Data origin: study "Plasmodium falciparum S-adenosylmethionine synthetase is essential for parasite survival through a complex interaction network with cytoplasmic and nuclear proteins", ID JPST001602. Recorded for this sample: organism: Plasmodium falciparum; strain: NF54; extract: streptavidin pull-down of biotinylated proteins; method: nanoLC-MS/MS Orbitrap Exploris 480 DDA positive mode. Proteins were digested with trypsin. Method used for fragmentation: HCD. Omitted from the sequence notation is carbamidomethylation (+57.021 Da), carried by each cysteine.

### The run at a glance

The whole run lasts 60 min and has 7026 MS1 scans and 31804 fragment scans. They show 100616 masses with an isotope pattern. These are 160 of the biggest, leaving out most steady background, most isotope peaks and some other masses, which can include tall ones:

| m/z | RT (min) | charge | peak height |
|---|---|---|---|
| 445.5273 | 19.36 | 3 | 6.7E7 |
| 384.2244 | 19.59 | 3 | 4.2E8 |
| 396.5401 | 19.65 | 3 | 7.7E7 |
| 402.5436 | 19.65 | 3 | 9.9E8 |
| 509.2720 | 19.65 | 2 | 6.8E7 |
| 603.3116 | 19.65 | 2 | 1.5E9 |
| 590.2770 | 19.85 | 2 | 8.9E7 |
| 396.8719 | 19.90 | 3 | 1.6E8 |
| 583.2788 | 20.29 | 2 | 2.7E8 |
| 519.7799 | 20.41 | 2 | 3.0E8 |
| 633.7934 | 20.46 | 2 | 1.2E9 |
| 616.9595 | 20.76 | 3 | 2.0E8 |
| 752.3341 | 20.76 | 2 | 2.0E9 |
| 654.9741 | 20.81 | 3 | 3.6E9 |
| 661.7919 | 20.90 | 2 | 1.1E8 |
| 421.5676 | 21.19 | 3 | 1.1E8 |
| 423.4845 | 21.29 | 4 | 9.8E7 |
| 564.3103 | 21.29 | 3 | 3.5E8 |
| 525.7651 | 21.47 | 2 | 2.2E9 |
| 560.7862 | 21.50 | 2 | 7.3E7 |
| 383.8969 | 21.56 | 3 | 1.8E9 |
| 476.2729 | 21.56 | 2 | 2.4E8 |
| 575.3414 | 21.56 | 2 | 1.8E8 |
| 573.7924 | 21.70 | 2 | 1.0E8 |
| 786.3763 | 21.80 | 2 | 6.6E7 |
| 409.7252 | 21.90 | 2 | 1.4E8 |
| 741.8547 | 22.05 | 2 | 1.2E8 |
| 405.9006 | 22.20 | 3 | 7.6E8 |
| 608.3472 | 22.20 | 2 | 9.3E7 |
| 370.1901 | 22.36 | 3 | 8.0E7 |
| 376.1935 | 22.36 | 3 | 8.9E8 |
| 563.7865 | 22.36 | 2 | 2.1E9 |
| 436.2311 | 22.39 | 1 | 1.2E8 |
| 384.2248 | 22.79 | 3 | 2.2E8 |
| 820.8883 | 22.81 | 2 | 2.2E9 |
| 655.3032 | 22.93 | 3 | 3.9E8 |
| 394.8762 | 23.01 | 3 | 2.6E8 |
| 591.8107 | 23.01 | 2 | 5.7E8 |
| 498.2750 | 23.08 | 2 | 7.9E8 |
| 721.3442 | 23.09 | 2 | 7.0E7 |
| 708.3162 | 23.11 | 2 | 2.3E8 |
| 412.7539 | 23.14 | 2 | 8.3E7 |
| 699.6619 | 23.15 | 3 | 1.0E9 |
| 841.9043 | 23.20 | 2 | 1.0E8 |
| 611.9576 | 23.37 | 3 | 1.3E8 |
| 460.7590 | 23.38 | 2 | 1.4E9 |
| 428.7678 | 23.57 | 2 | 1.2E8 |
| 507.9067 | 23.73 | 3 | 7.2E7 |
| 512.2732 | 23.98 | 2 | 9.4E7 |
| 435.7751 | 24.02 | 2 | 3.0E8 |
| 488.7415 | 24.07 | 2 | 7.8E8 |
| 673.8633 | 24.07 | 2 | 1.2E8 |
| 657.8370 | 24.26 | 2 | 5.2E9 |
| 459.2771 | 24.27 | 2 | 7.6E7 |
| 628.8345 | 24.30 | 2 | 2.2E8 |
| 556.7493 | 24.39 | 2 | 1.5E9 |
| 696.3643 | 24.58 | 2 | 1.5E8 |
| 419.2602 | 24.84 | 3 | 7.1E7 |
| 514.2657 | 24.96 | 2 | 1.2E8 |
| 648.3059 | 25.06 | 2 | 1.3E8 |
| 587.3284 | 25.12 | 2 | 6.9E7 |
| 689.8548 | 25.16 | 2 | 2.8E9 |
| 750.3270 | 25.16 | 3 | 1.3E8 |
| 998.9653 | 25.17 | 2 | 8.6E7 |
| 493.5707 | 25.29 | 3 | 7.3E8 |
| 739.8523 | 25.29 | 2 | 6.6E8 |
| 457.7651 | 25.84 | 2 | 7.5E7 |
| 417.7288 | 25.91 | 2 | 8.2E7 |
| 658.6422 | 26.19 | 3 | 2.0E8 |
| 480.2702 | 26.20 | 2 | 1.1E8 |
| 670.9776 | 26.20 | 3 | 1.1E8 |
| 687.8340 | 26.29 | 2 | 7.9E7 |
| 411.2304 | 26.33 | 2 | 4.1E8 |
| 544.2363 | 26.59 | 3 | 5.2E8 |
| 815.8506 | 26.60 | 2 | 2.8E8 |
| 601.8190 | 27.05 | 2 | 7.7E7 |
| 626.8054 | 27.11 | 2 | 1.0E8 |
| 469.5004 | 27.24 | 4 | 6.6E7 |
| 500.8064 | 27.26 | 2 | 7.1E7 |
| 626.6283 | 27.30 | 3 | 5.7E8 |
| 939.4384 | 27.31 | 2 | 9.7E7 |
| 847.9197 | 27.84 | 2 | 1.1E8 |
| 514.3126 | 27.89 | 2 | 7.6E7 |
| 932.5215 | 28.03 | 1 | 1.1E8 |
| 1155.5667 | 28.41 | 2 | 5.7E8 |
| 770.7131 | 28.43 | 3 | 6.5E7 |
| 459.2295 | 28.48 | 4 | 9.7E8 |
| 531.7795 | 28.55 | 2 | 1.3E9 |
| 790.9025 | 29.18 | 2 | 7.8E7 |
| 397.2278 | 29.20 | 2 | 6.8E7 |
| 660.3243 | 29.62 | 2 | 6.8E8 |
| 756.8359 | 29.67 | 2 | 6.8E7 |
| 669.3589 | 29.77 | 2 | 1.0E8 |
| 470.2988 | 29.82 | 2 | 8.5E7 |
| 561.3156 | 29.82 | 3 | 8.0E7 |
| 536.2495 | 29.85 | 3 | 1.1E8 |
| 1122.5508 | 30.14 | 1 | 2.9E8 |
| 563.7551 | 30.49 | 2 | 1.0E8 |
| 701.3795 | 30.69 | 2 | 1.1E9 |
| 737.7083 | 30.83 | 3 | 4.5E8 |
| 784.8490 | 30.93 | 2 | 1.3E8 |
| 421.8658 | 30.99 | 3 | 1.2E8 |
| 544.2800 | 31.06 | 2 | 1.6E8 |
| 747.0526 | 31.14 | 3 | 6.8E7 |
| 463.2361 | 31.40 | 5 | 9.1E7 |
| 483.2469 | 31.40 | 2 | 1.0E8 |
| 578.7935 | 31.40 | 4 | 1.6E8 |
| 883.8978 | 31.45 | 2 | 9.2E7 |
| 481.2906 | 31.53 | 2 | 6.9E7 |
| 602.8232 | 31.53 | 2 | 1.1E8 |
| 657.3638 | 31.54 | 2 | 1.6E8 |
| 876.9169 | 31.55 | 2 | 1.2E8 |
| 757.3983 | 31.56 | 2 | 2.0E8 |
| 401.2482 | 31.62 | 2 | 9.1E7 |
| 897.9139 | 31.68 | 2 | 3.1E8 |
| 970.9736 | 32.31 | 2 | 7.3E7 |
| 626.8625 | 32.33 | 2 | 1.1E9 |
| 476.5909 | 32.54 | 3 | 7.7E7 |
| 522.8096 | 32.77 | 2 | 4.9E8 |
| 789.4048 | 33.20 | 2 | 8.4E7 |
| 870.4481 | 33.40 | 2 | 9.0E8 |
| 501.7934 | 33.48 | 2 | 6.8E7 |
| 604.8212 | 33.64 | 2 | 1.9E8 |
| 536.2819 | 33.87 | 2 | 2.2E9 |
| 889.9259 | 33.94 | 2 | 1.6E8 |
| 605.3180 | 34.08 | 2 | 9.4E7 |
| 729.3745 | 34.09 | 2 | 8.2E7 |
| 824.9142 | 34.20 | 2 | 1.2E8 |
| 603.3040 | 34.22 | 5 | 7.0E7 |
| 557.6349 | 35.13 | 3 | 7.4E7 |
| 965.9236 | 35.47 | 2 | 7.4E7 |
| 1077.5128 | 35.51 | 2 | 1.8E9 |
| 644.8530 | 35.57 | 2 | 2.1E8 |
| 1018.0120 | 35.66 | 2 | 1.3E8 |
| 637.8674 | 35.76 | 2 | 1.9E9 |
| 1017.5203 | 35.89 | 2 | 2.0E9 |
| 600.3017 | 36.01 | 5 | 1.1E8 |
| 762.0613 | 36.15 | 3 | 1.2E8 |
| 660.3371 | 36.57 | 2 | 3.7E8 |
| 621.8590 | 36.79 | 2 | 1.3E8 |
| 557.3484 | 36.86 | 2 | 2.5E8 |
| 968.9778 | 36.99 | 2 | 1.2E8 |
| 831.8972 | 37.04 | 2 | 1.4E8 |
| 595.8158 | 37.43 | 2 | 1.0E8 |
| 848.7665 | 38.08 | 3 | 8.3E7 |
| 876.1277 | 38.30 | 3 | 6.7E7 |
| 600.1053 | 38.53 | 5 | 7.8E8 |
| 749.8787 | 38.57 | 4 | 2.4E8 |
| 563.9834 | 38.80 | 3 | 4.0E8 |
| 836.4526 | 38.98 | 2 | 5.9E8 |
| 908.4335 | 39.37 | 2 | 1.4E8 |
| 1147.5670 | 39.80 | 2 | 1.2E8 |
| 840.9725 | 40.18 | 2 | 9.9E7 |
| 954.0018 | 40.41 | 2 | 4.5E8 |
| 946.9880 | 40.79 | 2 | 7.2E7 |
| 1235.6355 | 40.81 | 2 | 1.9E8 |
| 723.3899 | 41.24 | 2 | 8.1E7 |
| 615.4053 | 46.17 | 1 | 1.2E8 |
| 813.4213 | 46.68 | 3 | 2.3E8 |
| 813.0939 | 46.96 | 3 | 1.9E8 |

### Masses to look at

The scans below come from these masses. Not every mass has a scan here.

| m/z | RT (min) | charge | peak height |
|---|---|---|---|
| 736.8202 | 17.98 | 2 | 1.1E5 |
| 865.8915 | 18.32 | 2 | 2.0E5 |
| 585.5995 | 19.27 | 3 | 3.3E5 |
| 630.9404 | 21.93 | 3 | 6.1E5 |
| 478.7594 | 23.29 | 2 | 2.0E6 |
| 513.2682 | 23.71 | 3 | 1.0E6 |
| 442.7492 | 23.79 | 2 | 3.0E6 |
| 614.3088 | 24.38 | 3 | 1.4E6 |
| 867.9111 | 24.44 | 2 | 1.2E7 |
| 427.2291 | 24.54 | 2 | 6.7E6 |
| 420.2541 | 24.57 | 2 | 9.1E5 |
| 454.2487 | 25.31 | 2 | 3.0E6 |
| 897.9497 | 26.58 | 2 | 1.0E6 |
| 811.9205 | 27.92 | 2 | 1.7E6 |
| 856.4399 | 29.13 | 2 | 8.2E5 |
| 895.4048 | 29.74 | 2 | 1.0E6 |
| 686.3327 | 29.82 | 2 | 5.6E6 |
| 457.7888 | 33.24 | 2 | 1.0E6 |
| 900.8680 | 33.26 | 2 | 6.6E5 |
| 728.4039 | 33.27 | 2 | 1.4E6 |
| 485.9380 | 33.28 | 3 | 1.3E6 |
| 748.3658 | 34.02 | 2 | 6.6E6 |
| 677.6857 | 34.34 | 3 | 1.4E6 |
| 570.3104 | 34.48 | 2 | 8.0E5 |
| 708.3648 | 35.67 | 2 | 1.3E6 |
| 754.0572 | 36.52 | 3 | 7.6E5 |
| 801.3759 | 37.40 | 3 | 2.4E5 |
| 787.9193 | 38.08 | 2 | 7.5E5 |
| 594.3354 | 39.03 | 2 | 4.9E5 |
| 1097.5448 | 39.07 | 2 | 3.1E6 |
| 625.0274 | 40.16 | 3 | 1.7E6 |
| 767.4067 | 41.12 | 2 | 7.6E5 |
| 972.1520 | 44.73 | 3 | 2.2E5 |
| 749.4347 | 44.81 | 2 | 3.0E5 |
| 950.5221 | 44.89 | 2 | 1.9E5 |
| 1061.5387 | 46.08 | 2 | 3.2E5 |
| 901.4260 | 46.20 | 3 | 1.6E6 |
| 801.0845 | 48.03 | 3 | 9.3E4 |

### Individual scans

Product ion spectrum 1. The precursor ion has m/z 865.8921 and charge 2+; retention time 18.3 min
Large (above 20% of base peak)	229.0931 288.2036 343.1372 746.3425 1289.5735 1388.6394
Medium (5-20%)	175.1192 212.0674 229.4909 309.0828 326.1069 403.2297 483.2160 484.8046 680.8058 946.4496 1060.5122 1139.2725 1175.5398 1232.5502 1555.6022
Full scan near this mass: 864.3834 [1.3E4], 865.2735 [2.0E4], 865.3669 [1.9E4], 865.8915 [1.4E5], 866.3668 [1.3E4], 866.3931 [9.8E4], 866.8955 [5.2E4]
Fragment annotation:
175.12	y1
288.20	y2
403.23	y3
746.34	y6
1060.51	y9
1175.54	y10
1232.55	y11
1289.57	y12
1388.64	y13
229.09	b2
343.14	b3
212.07	b2-NH3
326.11	b3-NH3
Best match: NNNVGGDNSINNDDIR
Confidence: 99%
Close rivals: none

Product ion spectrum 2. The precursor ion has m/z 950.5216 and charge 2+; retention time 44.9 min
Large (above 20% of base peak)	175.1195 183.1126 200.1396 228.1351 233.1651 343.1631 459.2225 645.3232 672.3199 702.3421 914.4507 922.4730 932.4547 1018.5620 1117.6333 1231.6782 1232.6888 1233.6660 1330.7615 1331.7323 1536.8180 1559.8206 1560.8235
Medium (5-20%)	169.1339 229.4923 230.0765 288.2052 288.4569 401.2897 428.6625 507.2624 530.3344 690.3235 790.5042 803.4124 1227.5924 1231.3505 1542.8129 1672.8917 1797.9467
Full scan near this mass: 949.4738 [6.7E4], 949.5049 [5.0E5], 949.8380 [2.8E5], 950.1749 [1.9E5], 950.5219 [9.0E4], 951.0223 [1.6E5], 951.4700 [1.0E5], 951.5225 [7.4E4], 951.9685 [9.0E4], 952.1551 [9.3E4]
Fragment annotation: no ion series assigned
Best match: unidentified

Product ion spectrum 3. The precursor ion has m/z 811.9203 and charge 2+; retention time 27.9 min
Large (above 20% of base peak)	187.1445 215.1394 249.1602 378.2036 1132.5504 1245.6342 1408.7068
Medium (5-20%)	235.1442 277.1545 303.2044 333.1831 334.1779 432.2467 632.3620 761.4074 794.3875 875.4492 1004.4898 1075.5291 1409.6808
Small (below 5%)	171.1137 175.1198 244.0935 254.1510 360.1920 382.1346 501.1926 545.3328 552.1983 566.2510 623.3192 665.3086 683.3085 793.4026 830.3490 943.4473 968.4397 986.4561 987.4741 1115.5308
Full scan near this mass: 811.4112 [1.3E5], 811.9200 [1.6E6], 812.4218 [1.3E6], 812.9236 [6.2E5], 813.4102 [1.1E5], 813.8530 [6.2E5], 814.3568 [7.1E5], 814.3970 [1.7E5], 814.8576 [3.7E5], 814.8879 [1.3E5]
Fragment annotation:
303.20	y3
432.25	y4
545.33	y5
632.36	y6
761.41	y7
875.45	y8
1004.49	y9
1075.53	y10
1132.55	y11
1245.63	y12
623.32	y12++
1408.71	y13
215.14	b2
378.20	b3
987.47	y9-NH3
1115.53	y11-NH3
360.19	b3-H2O
187.14	a2
171.11	internal IG
244.09	internal EN
249.16	internal IY-CO
277.15	internal IY
334.18	internal YIG
Best match: TIYIGAENESIEGVK
Confidence: 99%
Close rivals: none

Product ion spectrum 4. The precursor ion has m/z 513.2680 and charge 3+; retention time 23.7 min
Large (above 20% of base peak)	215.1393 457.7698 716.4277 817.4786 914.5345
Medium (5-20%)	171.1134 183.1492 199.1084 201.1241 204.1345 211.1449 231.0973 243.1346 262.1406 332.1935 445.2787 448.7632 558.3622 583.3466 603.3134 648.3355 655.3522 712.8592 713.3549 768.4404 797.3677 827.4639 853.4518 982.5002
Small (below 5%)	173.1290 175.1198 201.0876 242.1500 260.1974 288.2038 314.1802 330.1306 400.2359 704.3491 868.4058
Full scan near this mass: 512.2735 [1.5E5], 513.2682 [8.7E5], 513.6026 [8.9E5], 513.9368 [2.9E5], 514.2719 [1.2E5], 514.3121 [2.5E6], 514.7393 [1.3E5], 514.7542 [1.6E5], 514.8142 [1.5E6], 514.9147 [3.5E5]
Fragment annotation:
262.14	y2
603.31	y5
853.45	y7
982.50	y8
648.34	y11++
712.86	y12++
243.13	b2
704.35	y12-NH3++
215.14	a2
713.35	y12++ M+1
Best match: IEEAIEHINNLDK
Confidence: 99%
Close rivals: none

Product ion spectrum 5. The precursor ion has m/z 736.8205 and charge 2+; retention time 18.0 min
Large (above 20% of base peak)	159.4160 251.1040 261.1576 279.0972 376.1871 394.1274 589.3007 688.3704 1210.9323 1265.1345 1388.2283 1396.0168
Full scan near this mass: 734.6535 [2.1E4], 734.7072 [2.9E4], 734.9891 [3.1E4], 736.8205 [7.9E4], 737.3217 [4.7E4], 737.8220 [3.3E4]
Fragment annotation:
261.16	y2
376.19	y3
589.30	y5
688.37	y6
279.10	b2
394.13	b3
251.10	a2
Best match: YDDYNNVNVN[Deamidated]NK
Confidence: 95%
Close rivals: none

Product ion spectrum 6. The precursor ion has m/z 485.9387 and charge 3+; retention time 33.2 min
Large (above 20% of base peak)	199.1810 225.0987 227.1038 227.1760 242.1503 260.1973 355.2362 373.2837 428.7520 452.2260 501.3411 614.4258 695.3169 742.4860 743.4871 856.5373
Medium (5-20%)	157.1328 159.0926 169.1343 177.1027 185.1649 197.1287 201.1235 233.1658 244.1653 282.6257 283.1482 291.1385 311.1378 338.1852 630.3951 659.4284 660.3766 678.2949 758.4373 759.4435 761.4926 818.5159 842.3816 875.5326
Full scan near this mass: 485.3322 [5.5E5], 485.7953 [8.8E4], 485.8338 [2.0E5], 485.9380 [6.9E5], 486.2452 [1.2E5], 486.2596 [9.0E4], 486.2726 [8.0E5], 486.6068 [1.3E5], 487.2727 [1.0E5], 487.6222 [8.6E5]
Fragment annotation:
260.20	y2
373.28	y3
501.34	y4
614.43	y5
761.49	y6
818.52	y7
875.53	y8
225.10	b2
338.19	b3
452.23	b4
291.14	b5++
695.32	b7
842.38	b8
282.63	b5-NH3++
311.14	b6-NH3++
355.24	internal LQI
Best match: HSLNEGGFLQIIK
Confidence: 99%
Close rivals: none

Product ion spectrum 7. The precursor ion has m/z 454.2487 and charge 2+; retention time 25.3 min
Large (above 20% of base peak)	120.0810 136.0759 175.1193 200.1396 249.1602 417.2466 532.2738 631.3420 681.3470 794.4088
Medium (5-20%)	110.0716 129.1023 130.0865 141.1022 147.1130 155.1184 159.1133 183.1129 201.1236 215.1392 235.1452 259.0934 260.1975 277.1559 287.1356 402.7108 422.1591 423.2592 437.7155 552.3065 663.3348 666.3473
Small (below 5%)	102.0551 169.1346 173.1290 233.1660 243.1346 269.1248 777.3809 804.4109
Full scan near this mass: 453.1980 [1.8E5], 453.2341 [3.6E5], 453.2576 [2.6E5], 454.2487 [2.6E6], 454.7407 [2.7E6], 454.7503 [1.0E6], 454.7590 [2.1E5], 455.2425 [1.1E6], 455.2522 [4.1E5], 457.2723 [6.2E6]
Fragment annotation:
175.12	y1
417.25	y3
532.27	y4
631.34	y5
794.41	y6
277.16	b2
287.14	y2-NH3
777.38	y6-NH3
249.16	a2
215.14	internal IE-CO
243.13	internal IE
102.06	immonium E
136.08	immonium Y
Best match: LYVDIER
Confidence: 99%
Close rivals: none

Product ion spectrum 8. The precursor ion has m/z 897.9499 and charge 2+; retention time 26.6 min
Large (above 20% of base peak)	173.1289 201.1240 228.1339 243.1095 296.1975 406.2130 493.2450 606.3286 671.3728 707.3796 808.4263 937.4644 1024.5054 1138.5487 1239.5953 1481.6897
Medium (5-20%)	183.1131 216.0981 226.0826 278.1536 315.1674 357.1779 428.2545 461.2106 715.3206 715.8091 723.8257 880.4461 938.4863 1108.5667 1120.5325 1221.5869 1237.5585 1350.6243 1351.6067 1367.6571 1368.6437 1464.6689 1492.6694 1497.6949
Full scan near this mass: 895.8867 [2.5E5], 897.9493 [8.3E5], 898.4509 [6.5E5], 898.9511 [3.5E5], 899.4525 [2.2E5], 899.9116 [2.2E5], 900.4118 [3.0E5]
Fragment annotation:
278.15	y2
406.21	y4
493.25	y5
606.33	y6
707.38	y7
808.43	y8
937.46	y9
1024.51	y10
1138.55	y11
1239.60	y12
1367.66	y13
1481.69	y14
201.12	b2
428.25	b4
1120.53	y11-H2O
1221.59	y12-H2O
1350.62	y13-NH3
1464.67	y14-NH3
183.11	b2-H2O
296.20	b3-H2O
173.13	a2
216.10	internal TN
228.13	internal LN
243.11	internal NQ
315.17	internal SLN
Best match: LSLNQTNSETTLSGAMK
Confidence: 99%
Close rivals: none

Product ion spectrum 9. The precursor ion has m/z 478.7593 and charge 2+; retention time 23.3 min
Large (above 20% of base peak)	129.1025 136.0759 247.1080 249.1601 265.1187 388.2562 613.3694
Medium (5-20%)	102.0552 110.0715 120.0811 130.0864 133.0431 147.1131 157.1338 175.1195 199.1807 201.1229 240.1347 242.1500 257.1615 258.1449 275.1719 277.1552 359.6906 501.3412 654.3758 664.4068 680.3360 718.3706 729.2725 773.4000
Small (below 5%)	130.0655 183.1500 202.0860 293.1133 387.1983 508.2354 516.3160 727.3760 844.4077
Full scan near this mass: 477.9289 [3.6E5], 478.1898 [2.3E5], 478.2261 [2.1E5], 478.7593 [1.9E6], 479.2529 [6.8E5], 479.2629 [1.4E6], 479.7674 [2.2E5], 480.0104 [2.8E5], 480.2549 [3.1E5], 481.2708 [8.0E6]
Fragment annotation:
147.11	y1
275.17	y2
388.26	y3
501.34	y4
664.41	y5
293.11	b2
129.10	y1-H2O
130.09	y1-NH3
257.16	y2-H2O
258.14	y2-NH3
102.06	a1
265.12	a2
242.15	internal IQ
249.16	internal YI-CO
277.16	internal YI
136.08	immonium Y
Best match: EYYIIQK
Confidence: 99%
Close rivals: none

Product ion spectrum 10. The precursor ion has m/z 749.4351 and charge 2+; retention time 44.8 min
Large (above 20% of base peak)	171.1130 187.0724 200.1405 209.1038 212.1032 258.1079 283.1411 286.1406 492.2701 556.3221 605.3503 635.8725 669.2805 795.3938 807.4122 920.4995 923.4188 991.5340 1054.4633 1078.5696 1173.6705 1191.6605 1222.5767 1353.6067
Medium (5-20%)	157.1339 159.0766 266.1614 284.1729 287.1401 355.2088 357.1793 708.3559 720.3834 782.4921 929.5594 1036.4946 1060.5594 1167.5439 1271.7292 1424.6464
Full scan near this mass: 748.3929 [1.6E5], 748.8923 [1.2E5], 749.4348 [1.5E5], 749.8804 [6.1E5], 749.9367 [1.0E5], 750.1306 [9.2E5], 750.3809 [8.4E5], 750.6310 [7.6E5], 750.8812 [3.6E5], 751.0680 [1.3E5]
Fragment annotation:
556.32	y5
782.49	y7
929.56	y8
635.87	y11++
200.14	a2
Best match: NLPPFFIIPGNIR
Confidence: 90%
Close rivals: none
Probably co-isolated: VADALTNAVAHVDDMPNALSALSDLHAHK, charge 4, m/z 749.88; its peaks: b2 171.11, y2 284.17, b3 286.14, y3 355.21, b4 357.18, y4 492.27, y5 605.35, y6 720.38, y7 807.41, y8 920.50, y9 991.53, y10 1078.57

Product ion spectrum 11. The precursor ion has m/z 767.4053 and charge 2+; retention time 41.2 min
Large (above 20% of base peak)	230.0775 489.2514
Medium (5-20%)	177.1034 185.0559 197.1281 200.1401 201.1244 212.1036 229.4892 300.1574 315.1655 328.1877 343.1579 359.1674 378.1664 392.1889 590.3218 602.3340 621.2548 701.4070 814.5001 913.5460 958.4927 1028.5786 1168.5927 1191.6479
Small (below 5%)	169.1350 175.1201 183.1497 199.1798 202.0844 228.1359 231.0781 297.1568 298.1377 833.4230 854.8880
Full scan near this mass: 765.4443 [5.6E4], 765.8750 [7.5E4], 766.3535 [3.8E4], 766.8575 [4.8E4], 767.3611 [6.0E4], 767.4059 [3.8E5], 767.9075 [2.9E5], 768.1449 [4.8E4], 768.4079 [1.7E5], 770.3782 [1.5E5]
Fragment annotation:
392.19	y4
489.25	y5
602.33	y6
701.41	y7
814.50	y8
913.55	y9
1028.58	y10
1191.65	y11
230.08	b2
343.16	b3
621.25	b5
202.08	a2
315.17	a3
200.14	internal NI-CO
212.10	internal PGG
228.14	internal NI
328.19	internal DVL
378.17	internal YDV
231.08	b2 M+1
Best match: N[Deamidated]NIYDVLVIPGGMK
Confidence: 50%
Close rivals: NN[Deamidated]IYDVLVIPGGMK 45%
Localization is not certain.

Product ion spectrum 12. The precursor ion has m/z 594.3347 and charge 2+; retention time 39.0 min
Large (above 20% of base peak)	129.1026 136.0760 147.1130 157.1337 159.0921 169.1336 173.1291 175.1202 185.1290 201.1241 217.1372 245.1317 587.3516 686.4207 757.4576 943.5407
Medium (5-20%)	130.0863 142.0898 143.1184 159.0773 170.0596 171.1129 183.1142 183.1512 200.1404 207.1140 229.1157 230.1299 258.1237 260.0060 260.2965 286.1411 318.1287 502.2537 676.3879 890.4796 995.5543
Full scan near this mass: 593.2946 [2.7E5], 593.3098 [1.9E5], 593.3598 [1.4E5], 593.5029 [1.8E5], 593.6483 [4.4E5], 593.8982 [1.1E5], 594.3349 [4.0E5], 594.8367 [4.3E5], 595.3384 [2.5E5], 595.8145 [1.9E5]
Fragment annotation:
175.12	y1
587.35	y5
686.42	y6
757.46	y7
943.54	y8
245.13	b2
502.25	b4
217.14	a2
143.12	internal AV-CO
171.11	internal AV
230.13	internal WA-CO
258.12	internal WA
318.13	internal MW
159.09	immonium W
Best match: LMWAVAEIVR
Confidence: 99%
Close rivals: none

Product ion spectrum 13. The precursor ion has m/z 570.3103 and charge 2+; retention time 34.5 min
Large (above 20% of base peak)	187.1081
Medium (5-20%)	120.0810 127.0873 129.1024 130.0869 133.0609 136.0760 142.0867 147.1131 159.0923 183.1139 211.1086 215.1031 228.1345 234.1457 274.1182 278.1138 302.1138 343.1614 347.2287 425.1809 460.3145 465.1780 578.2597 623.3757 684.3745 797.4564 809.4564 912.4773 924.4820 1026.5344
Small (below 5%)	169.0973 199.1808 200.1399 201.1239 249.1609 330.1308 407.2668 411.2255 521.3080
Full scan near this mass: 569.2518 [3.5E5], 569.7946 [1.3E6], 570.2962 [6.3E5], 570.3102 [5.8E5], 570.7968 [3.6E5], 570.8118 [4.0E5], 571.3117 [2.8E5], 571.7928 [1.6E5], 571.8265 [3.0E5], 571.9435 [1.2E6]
Fragment annotation:
147.11	y1
407.27	y3
521.31	y4
684.37	y5
797.46	y6
912.48	y7
1026.53	y8
228.13	b2
343.16	b3
129.10	y1-H2O
130.09	y1-NH3
211.11	b2-NH3
200.14	a2
425.18	internal YNF
120.08	immonium F
136.08	immonium Y
Best match: LNDIYNFLK
Confidence: 99%
Close rivals: none

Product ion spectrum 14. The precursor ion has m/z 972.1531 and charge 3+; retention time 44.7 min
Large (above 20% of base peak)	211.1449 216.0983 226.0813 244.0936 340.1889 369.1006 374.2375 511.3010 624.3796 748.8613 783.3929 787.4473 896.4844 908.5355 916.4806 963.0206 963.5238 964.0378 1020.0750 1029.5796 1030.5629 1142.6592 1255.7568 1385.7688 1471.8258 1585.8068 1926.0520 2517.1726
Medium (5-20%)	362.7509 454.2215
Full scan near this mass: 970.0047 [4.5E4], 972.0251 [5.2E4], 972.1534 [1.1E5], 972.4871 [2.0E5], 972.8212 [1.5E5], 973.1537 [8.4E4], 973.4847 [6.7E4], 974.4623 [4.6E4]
Fragment annotation:
374.24	y3
511.30	y4
624.38	y5
787.45	y6
916.48	y7
1029.58	y8
1142.66	y9
1255.76	y10
1471.83	y12
963.02	y16++
244.09	b2
226.08	b2-H2O
216.10	a2
211.14	internal LP
340.19	internal PLE
963.52	y16++ M+1
Best match: NENDESTSLPLENSELLIEYIHNLK
Confidence: 90%
Close rivals: none

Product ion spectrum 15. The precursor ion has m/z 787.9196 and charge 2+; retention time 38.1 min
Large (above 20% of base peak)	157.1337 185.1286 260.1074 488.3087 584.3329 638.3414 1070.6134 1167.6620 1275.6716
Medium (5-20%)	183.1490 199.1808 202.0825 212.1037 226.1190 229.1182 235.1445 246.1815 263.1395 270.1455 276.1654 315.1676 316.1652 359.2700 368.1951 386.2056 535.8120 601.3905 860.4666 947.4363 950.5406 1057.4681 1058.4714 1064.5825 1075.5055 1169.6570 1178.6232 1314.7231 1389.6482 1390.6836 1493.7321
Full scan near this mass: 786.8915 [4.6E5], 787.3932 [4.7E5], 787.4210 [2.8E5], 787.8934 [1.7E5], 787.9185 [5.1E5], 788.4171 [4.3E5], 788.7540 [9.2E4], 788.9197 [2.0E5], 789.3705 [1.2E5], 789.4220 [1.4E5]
Fragment annotation:
246.18	y2
359.27	y3
488.31	y4
601.39	y5
950.54	y7
1064.58	y8
1178.62	y9
1275.67	y10
638.34	y10++
1390.68	y11
185.13	b2
157.13	a2
Best match: ALDPNNYWIEIVK
Confidence: 99%
Close rivals: none

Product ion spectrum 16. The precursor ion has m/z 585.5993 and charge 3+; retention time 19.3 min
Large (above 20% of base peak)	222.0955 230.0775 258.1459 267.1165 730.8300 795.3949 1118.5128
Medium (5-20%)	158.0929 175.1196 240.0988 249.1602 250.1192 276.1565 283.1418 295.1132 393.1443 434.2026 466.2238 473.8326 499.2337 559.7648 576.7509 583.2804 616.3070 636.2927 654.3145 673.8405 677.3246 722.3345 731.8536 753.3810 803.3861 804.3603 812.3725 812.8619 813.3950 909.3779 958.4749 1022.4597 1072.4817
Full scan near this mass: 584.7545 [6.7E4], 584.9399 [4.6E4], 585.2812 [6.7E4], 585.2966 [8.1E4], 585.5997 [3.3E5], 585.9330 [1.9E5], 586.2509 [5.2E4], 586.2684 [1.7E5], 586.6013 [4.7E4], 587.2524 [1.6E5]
Fragment annotation:
276.16	y2
654.31	y5
753.38	y6
1118.51	y9
559.76	y9++
616.31	y10++
730.83	y12++
812.37	y13++
295.11	b2
258.15	y2-H2O
636.29	y5-H2O
722.33	y12-NH3++
267.12	a2
230.08	internal ND
Best match: MYNDINNHVNTYEK
Confidence: 99%
Close rivals: none

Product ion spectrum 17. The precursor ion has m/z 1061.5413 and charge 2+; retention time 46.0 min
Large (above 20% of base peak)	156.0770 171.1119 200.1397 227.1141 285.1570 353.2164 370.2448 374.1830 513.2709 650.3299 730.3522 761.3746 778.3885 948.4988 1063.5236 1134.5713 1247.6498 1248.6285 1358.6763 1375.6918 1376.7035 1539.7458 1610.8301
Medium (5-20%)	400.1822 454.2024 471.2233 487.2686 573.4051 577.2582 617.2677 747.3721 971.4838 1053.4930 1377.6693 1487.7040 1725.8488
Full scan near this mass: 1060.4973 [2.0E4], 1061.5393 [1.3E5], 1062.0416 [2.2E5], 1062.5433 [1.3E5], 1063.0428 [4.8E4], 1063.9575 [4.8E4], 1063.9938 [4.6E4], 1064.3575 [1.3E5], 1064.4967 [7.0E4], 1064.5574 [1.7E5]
Fragment annotation:
156.08	y1
227.11	y2
374.18	y3
487.27	y4
650.33	y5
778.39	y6
948.50	y8
1063.52	y9
1134.57	y10
1247.65	y11
1375.69	y12
171.11	b2
285.16	b3
513.27	b5
747.37	b7
761.37	y6-NH3
1358.68	y12-NH3
730.35	b7-NH3
971.48	b9-NH3
400.18	internal GNID
1376.70	y12 M+1
Best match: LGNIDAYQLADGIQYIFAH
Confidence: 99%
Close rivals: none

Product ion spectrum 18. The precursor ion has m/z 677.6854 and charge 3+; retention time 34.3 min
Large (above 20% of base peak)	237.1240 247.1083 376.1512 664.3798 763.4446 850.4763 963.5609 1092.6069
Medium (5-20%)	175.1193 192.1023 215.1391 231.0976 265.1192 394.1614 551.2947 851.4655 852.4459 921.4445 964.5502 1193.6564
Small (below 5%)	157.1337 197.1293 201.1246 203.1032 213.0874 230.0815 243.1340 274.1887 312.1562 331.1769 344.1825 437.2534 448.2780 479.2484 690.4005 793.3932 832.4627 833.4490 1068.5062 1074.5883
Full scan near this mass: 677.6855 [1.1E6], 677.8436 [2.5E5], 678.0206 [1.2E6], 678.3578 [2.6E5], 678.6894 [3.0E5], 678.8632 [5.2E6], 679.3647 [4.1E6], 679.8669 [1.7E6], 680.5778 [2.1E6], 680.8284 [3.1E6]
Fragment annotation:
448.28	y4
793.39	b7
921.44	b8
1068.51	b9
1092.61	y10-H2O
Best match: IQHEGIDQFLSSDISTLK
Confidence: 60%
Close rivals: none

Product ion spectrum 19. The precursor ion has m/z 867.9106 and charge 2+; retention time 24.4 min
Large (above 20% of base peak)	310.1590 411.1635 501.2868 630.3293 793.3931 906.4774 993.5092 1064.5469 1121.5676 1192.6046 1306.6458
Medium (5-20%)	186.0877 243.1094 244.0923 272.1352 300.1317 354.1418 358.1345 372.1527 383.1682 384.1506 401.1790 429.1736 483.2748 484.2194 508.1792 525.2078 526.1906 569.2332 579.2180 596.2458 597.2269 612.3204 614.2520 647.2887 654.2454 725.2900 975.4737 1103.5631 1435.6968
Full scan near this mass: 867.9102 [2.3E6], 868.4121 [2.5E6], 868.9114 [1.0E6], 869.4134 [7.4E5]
Fragment annotation:
501.29	y2
630.33	y3
793.39	y4
906.48	y5
993.51	y6
1064.55	y7
1121.57	y8
1192.60	y9
1306.65	y10
1435.70	y11
186.09	b3
243.11	b4
300.13	b5
429.17	b6
614.25	b8
483.27	y2-H2O
612.32	y3-H2O
1103.56	y8-H2O
411.16	b6-H2O
525.21	b7-H2O
526.19	b7-NH3
596.25	b8-H2O
597.23	b8-NH3
654.25	b9-NH3
725.29	b10-NH3
272.14	a5
401.18	a6
244.09	internal EN
358.13	internal GGEN
372.15	internal GENA
647.29	internal YEK[Biotin]
Best match: GGAGGENAGASLYEK[Biotin]K
Confidence: 90%
Close rivals: none

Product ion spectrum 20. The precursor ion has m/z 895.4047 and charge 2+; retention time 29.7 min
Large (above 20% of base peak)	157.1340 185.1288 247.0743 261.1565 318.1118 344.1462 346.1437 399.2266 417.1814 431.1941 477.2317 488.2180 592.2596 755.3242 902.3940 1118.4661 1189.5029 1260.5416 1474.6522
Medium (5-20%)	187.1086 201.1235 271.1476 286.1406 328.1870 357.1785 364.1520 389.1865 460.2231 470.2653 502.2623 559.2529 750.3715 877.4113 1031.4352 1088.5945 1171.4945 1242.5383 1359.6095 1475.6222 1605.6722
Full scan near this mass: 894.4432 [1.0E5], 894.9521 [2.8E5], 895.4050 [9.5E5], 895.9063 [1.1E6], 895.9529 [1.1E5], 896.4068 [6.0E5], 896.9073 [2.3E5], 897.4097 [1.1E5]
Fragment annotation:
261.16	y2
477.23	y4
592.26	y5
755.32	y6
902.39	y7
1031.44	y8
1118.47	y9
1189.50	y10
1260.54	y11
1359.61	y12
1605.67	y14
185.13	b2
431.19	b4
1171.49	y10-H2O
1242.54	y11-H2O
157.13	a2
247.07	internal MD
286.14	internal DVA
318.11	internal AMD
346.14	internal MDV
357.18	internal DVAA
364.15	internal SEF
417.18	internal AMDV
Best match: IAMDVAASEFYN[Deamidated]SENK
Confidence: 99%
Close rivals: none

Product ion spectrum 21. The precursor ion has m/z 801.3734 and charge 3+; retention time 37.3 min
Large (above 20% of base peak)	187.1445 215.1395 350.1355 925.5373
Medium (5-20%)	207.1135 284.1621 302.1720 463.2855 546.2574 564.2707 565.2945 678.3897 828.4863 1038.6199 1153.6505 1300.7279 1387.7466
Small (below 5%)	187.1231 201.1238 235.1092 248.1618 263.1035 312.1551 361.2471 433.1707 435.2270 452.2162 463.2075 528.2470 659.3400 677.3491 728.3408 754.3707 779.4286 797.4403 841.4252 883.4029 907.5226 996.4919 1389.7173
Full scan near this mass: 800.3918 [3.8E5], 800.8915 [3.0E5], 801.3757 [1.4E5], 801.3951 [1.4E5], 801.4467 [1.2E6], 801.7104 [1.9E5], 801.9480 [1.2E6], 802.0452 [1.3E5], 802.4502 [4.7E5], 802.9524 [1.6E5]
Fragment annotation:
754.37	y6
883.40	y7
996.49	y8
728.34	b6
841.43	b7
Best match: HLFSENLSDESFLESYIDEK
Confidence: 80%
Close rivals: none

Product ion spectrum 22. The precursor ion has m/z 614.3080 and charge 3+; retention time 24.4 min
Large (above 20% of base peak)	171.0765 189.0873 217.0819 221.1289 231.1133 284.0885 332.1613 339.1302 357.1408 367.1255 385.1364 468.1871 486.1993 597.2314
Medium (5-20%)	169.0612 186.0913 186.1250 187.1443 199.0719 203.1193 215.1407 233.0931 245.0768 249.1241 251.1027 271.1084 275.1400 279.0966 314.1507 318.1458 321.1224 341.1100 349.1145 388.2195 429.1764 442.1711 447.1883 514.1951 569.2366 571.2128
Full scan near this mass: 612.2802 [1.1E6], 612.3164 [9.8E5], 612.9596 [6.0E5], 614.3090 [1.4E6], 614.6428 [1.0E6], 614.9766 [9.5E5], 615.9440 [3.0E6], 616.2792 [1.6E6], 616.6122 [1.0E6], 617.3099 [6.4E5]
Fragment annotation:
279.10	b2
251.10	a2
Best match: YDTLLEEHENLVTHK
Confidence: 60%
Close rivals: none

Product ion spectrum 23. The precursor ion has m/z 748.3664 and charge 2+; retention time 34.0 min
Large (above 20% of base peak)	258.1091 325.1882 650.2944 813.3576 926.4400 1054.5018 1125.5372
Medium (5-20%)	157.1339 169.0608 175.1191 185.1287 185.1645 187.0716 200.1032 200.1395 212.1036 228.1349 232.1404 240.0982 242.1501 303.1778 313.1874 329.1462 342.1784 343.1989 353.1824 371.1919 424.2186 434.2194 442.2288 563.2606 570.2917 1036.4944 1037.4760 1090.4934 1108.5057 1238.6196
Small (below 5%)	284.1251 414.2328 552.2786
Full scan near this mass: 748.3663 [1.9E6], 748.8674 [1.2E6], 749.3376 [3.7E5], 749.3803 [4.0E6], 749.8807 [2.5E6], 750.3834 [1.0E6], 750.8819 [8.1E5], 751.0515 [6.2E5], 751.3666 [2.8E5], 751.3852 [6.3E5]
Fragment annotation:
175.12	y1
232.14	y2
303.18	y3
434.22	y4
563.26	y5
650.29	y6
813.36	y7
926.44	y8
1054.50	y9
1125.54	y10
1238.62	y11
187.07	b2
258.11	b3
371.19	b4
442.23	b5
570.29	b6
1036.49	y9-H2O
1037.48	y9-NH3
1108.51	y10-NH3
169.06	b2-H2O
240.10	b3-H2O
353.18	b4-H2O
424.22	b5-H2O
552.28	b6-H2O
343.20	a4
414.23	a5
157.13	internal AI-CO
185.13	internal AI
200.10	internal AQ
242.15	internal QL
313.19	internal IAQ
Best match: EGAIAQLYSEMAGR
Confidence: 99%
Close rivals: none

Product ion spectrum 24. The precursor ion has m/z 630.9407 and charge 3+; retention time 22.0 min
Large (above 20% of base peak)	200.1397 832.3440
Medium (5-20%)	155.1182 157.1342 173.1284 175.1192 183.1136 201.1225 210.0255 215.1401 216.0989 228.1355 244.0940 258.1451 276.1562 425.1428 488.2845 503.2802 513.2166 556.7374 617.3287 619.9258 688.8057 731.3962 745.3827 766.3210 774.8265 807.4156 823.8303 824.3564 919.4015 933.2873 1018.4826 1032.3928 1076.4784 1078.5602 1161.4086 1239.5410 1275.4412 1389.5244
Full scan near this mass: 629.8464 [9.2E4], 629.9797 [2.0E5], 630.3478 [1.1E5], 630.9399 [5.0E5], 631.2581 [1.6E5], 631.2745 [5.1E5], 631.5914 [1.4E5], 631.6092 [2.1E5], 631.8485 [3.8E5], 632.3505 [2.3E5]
Fragment annotation:
276.16	y2
503.28	y4
731.40	y6
1076.48	y9
1239.54	y10
688.81	y11++
774.83	y13++
832.34	y14++
228.14	b2
258.15	y2-H2O
766.32	y13-NH3++
823.83	y14-NH3++
200.14	a2
216.10	internal EN-CO
244.09	internal EN
425.14	internal N[Deamidated]GDH
Best match: NIN[Deamidated]GDHYDDDVENIEK
Confidence: 90%
Close rivals: none

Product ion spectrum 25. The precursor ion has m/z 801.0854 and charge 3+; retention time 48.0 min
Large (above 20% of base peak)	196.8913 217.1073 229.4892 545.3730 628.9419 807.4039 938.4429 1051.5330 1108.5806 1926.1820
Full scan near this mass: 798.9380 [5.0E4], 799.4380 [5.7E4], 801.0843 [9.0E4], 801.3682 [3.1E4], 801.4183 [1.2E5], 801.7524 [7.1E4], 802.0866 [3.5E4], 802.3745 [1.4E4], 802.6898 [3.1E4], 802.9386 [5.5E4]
Fragment annotation:
545.37	y5
1108.58	y10
807.40	b7
938.44	b8
1051.53	b9
Best match: HEVAQLEMIIEGDYEVALTIK
Confidence: 90%
Close rivals: none

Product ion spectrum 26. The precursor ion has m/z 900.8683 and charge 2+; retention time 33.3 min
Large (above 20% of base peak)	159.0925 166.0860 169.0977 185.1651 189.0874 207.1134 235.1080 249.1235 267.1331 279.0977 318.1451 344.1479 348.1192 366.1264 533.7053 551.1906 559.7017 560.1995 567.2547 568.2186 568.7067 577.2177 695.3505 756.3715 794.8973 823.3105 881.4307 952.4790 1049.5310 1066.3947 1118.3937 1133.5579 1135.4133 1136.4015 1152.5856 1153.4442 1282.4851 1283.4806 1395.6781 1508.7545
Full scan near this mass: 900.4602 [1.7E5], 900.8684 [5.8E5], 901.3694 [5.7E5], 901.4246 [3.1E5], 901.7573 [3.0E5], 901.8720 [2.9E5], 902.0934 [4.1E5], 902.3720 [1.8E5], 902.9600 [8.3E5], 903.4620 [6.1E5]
Fragment annotation:
166.09	y1
267.13	y2
823.31	b7
1066.39	b9
533.71	b9++
1153.44	b10
577.22	b10++
249.12	y2-H2O
1135.41	b10-H2O
1136.40	b10-NH3
568.22	b10-H2O++
568.71	b10-NH3++
1282.49	b11-H2O
1283.48	b11-NH3
Best match: NNHNNDNNESFFSTF
Confidence: 85%
Close rivals: none

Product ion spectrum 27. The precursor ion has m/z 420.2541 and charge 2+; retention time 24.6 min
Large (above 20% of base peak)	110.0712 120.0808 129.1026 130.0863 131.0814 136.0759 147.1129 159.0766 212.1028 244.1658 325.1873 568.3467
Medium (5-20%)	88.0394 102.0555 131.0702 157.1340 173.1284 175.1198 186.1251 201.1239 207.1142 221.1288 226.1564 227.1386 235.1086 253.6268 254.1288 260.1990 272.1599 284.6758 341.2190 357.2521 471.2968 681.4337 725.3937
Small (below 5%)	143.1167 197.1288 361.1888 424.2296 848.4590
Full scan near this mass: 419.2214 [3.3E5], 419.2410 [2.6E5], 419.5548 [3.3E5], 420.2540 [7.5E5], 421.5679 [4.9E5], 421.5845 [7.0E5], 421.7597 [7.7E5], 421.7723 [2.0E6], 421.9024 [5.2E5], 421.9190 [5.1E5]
Fragment annotation:
147.11	y1
244.17	y2
357.25	y3
471.30	y4
568.35	y5
284.68	y5++
681.43	y6
341.22	y6++
159.08	b2
272.16	b3
129.10	y1-H2O
130.09	y1-NH3
226.16	y2-H2O
227.14	y2-NH3
131.08	a2
212.10	internal PN
325.19	internal LPN
Best match: SALPNLPK
Confidence: 99%
Close rivals: none

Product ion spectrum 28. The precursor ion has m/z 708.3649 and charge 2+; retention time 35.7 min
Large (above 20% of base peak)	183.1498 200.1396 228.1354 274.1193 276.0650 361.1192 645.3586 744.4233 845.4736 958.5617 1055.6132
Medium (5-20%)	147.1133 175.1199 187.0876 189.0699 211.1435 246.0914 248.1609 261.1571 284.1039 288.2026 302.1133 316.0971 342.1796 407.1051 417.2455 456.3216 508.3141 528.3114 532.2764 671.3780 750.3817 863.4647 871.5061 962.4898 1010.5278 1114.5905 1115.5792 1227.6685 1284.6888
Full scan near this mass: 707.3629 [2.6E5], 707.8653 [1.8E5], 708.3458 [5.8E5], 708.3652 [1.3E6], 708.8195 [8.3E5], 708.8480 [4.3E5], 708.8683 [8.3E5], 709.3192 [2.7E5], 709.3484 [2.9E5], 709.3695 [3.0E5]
Fragment annotation:
175.12	y1
288.20	y2
417.25	y3
532.28	y4
645.36	y5
744.42	y6
845.47	y7
958.56	y8
1055.61	y9
528.31	y9++
1227.67	y11
1284.69	y12
189.07	b2
246.09	b3
361.12	b4
183.15	internal PI-CO
211.14	internal PI
Best match: MGGDPITVIDEIR
Confidence: 99%
Close rivals: none

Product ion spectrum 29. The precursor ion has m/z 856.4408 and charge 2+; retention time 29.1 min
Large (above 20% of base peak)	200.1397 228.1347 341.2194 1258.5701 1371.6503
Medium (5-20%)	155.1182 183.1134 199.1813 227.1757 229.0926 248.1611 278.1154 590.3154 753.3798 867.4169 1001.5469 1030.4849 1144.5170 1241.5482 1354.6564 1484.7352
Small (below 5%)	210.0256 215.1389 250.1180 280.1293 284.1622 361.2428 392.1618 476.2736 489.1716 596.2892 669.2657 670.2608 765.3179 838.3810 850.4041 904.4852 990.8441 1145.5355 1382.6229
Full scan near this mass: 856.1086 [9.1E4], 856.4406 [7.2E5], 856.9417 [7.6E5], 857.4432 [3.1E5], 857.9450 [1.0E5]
Fragment annotation:
248.16	y2
361.24	y3
476.27	y4
590.32	y5
753.38	y6
867.42	y7
1030.48	y8
1144.52	y9
1258.57	y10
1371.65	y11
1484.74	y12
228.13	b2
341.22	b3
850.40	y7-NH3
1241.55	y10-NH3
200.14	a2
199.18	internal II-CO
215.14	internal IT
227.18	internal II
229.09	internal NN
250.12	internal NY-CO
278.12	internal NY
Best match: NIIINNYNYNDITK
Confidence: 99%
Close rivals: none

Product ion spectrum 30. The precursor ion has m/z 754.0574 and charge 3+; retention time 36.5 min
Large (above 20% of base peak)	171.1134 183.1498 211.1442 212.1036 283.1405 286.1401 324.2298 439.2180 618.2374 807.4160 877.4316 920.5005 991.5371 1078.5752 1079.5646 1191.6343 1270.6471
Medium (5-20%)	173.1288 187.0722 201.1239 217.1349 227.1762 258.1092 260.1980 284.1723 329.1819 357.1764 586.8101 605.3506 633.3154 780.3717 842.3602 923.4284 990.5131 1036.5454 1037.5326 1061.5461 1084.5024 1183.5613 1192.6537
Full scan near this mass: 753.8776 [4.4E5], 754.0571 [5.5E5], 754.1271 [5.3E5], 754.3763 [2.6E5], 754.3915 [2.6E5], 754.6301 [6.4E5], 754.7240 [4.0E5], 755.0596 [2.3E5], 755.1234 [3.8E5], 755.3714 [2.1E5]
Fragment annotation:
260.20	y2
633.32	y5
780.37	y6
877.43	y7
439.22	y7++
990.51	y8
1061.55	y9
286.14	b3
1036.55	b10
1270.65	b12
201.12	a2
329.18	internal ITN
618.24	internal PFEED
Best match: IDGVVHITNSYALPFEEDIK
Confidence: 90%
Close rivals: none
Probably co-isolated: VADALTNAVAHVDDM[Oxidation]PNALSALSDLHAHK, charge 4, m/z 753.88; its peaks: b2 171.11, y2 284.17, b4 357.18, y5 605.35, y7 807.42, y8 920.50, y9 991.54

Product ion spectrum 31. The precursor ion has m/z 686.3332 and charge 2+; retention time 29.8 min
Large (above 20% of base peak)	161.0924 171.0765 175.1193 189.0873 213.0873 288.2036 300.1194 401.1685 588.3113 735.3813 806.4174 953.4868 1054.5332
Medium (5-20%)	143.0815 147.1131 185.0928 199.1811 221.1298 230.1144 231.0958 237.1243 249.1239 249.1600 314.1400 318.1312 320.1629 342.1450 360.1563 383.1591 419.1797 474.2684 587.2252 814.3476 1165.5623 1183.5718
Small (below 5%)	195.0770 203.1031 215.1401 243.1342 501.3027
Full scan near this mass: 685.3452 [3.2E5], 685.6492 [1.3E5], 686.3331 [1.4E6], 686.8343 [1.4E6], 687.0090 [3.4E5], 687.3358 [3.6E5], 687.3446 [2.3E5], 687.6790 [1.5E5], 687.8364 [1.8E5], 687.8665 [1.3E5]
Fragment annotation:
175.12	y1
288.20	y2
474.27	y4
588.31	y5
735.38	y6
806.42	y7
953.49	y8
1054.53	y9
1183.57	y10
189.09	b2
318.13	b3
419.18	b4
1165.56	y10-H2O
171.08	b2-H2O
300.12	b3-H2O
401.17	b4-H2O
161.09	a2
203.10	internal TE-CO
213.09	internal TE-H2O
221.13	internal TF-CO
231.10	internal TE
249.12	internal TF
320.16	internal TFA
Best match: STETFAFNADIR
Confidence: 99%
Close rivals: none

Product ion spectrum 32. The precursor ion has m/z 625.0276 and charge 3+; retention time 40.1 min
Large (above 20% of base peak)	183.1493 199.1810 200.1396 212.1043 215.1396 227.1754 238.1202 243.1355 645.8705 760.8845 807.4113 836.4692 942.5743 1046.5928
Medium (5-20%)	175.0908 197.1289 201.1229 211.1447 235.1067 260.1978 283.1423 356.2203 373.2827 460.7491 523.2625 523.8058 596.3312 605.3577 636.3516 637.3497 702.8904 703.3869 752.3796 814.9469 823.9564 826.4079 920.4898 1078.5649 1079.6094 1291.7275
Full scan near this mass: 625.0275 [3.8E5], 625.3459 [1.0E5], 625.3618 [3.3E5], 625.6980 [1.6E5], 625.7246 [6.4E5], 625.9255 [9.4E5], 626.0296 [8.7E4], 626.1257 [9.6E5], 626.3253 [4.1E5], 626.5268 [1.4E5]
Fragment annotation:
260.20	y2
373.28	y3
942.57	y8
645.87	y11++
702.89	y12++
823.96	y14++
227.18	b2
356.22	b3
637.35	y11-NH3++
814.95	y14-H2O++
199.18	a2
703.39	y12++ M+1
Best match: ILEINPNHPIMIDLLK
Confidence: 99%
Close rivals: none

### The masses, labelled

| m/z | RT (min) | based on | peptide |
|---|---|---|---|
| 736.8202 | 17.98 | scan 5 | YDDYNNVNVN[Deamidated]NK |
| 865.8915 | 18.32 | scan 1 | NNNVGGDNSINNDDIR |
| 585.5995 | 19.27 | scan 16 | MYNDINNHVNTYEK |
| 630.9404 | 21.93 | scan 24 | NIN[Deamidated]GDHYDDDVENIEK |
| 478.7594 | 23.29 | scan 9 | EYYIIQK |
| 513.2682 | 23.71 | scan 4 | IEEAIEHINNLDK |
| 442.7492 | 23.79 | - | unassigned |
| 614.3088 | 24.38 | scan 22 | YDTLLEEHENLVTHK (uncertain) |
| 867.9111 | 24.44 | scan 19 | GGAGGENAGASLYEK[Biotin]K |
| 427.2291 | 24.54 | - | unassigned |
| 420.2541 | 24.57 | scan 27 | SALPNLPK |
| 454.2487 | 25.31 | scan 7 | LYVDIER |
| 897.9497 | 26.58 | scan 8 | LSLNQTNSETTLSGAMK |
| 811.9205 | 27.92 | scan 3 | TIYIGAENESIEGVK |
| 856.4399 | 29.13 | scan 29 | NIIINNYNYNDITK |
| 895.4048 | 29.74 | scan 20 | IAMDVAASEFYN[Deamidated]SENK |
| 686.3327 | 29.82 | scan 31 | STETFAFNADIR |
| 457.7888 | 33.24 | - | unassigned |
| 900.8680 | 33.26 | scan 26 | NNHNNDNNESFFSTF |
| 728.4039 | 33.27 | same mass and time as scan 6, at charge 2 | HSLNEGGFLQIIK |
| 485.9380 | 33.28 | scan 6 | HSLNEGGFLQIIK |
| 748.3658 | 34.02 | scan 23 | EGAIAQLYSEMAGR |
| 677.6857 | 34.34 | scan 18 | IQHEGIDQFLSSDISTLK (uncertain) |
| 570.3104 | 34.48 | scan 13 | LNDIYNFLK |
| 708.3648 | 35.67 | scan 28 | MGGDPITVIDEIR |
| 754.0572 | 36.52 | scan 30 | IDGVVHITNSYALPFEEDIK |
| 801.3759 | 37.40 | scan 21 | HLFSENLSDESFLESYIDEK (uncertain) |
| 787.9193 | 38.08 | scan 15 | ALDPNNYWIEIVK |
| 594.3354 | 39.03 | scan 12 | LMWAVAEIVR |
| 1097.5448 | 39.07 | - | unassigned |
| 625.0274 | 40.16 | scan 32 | ILEINPNHPIMIDLLK |
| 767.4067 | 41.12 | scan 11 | N[Deamidated]NIYDVLVIPGGMK (site uncertain) |
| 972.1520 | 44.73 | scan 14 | NENDESTSLPLENSELLIEYIHNLK |
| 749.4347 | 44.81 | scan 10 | NLPPFFIIPGNIR |
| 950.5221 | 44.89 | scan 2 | unassigned |
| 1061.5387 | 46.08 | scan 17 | LGNIDAYQLADGIQYIFAH |
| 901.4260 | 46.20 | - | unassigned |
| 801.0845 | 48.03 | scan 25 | HEVAQLEMIIEGDYEVALTIK |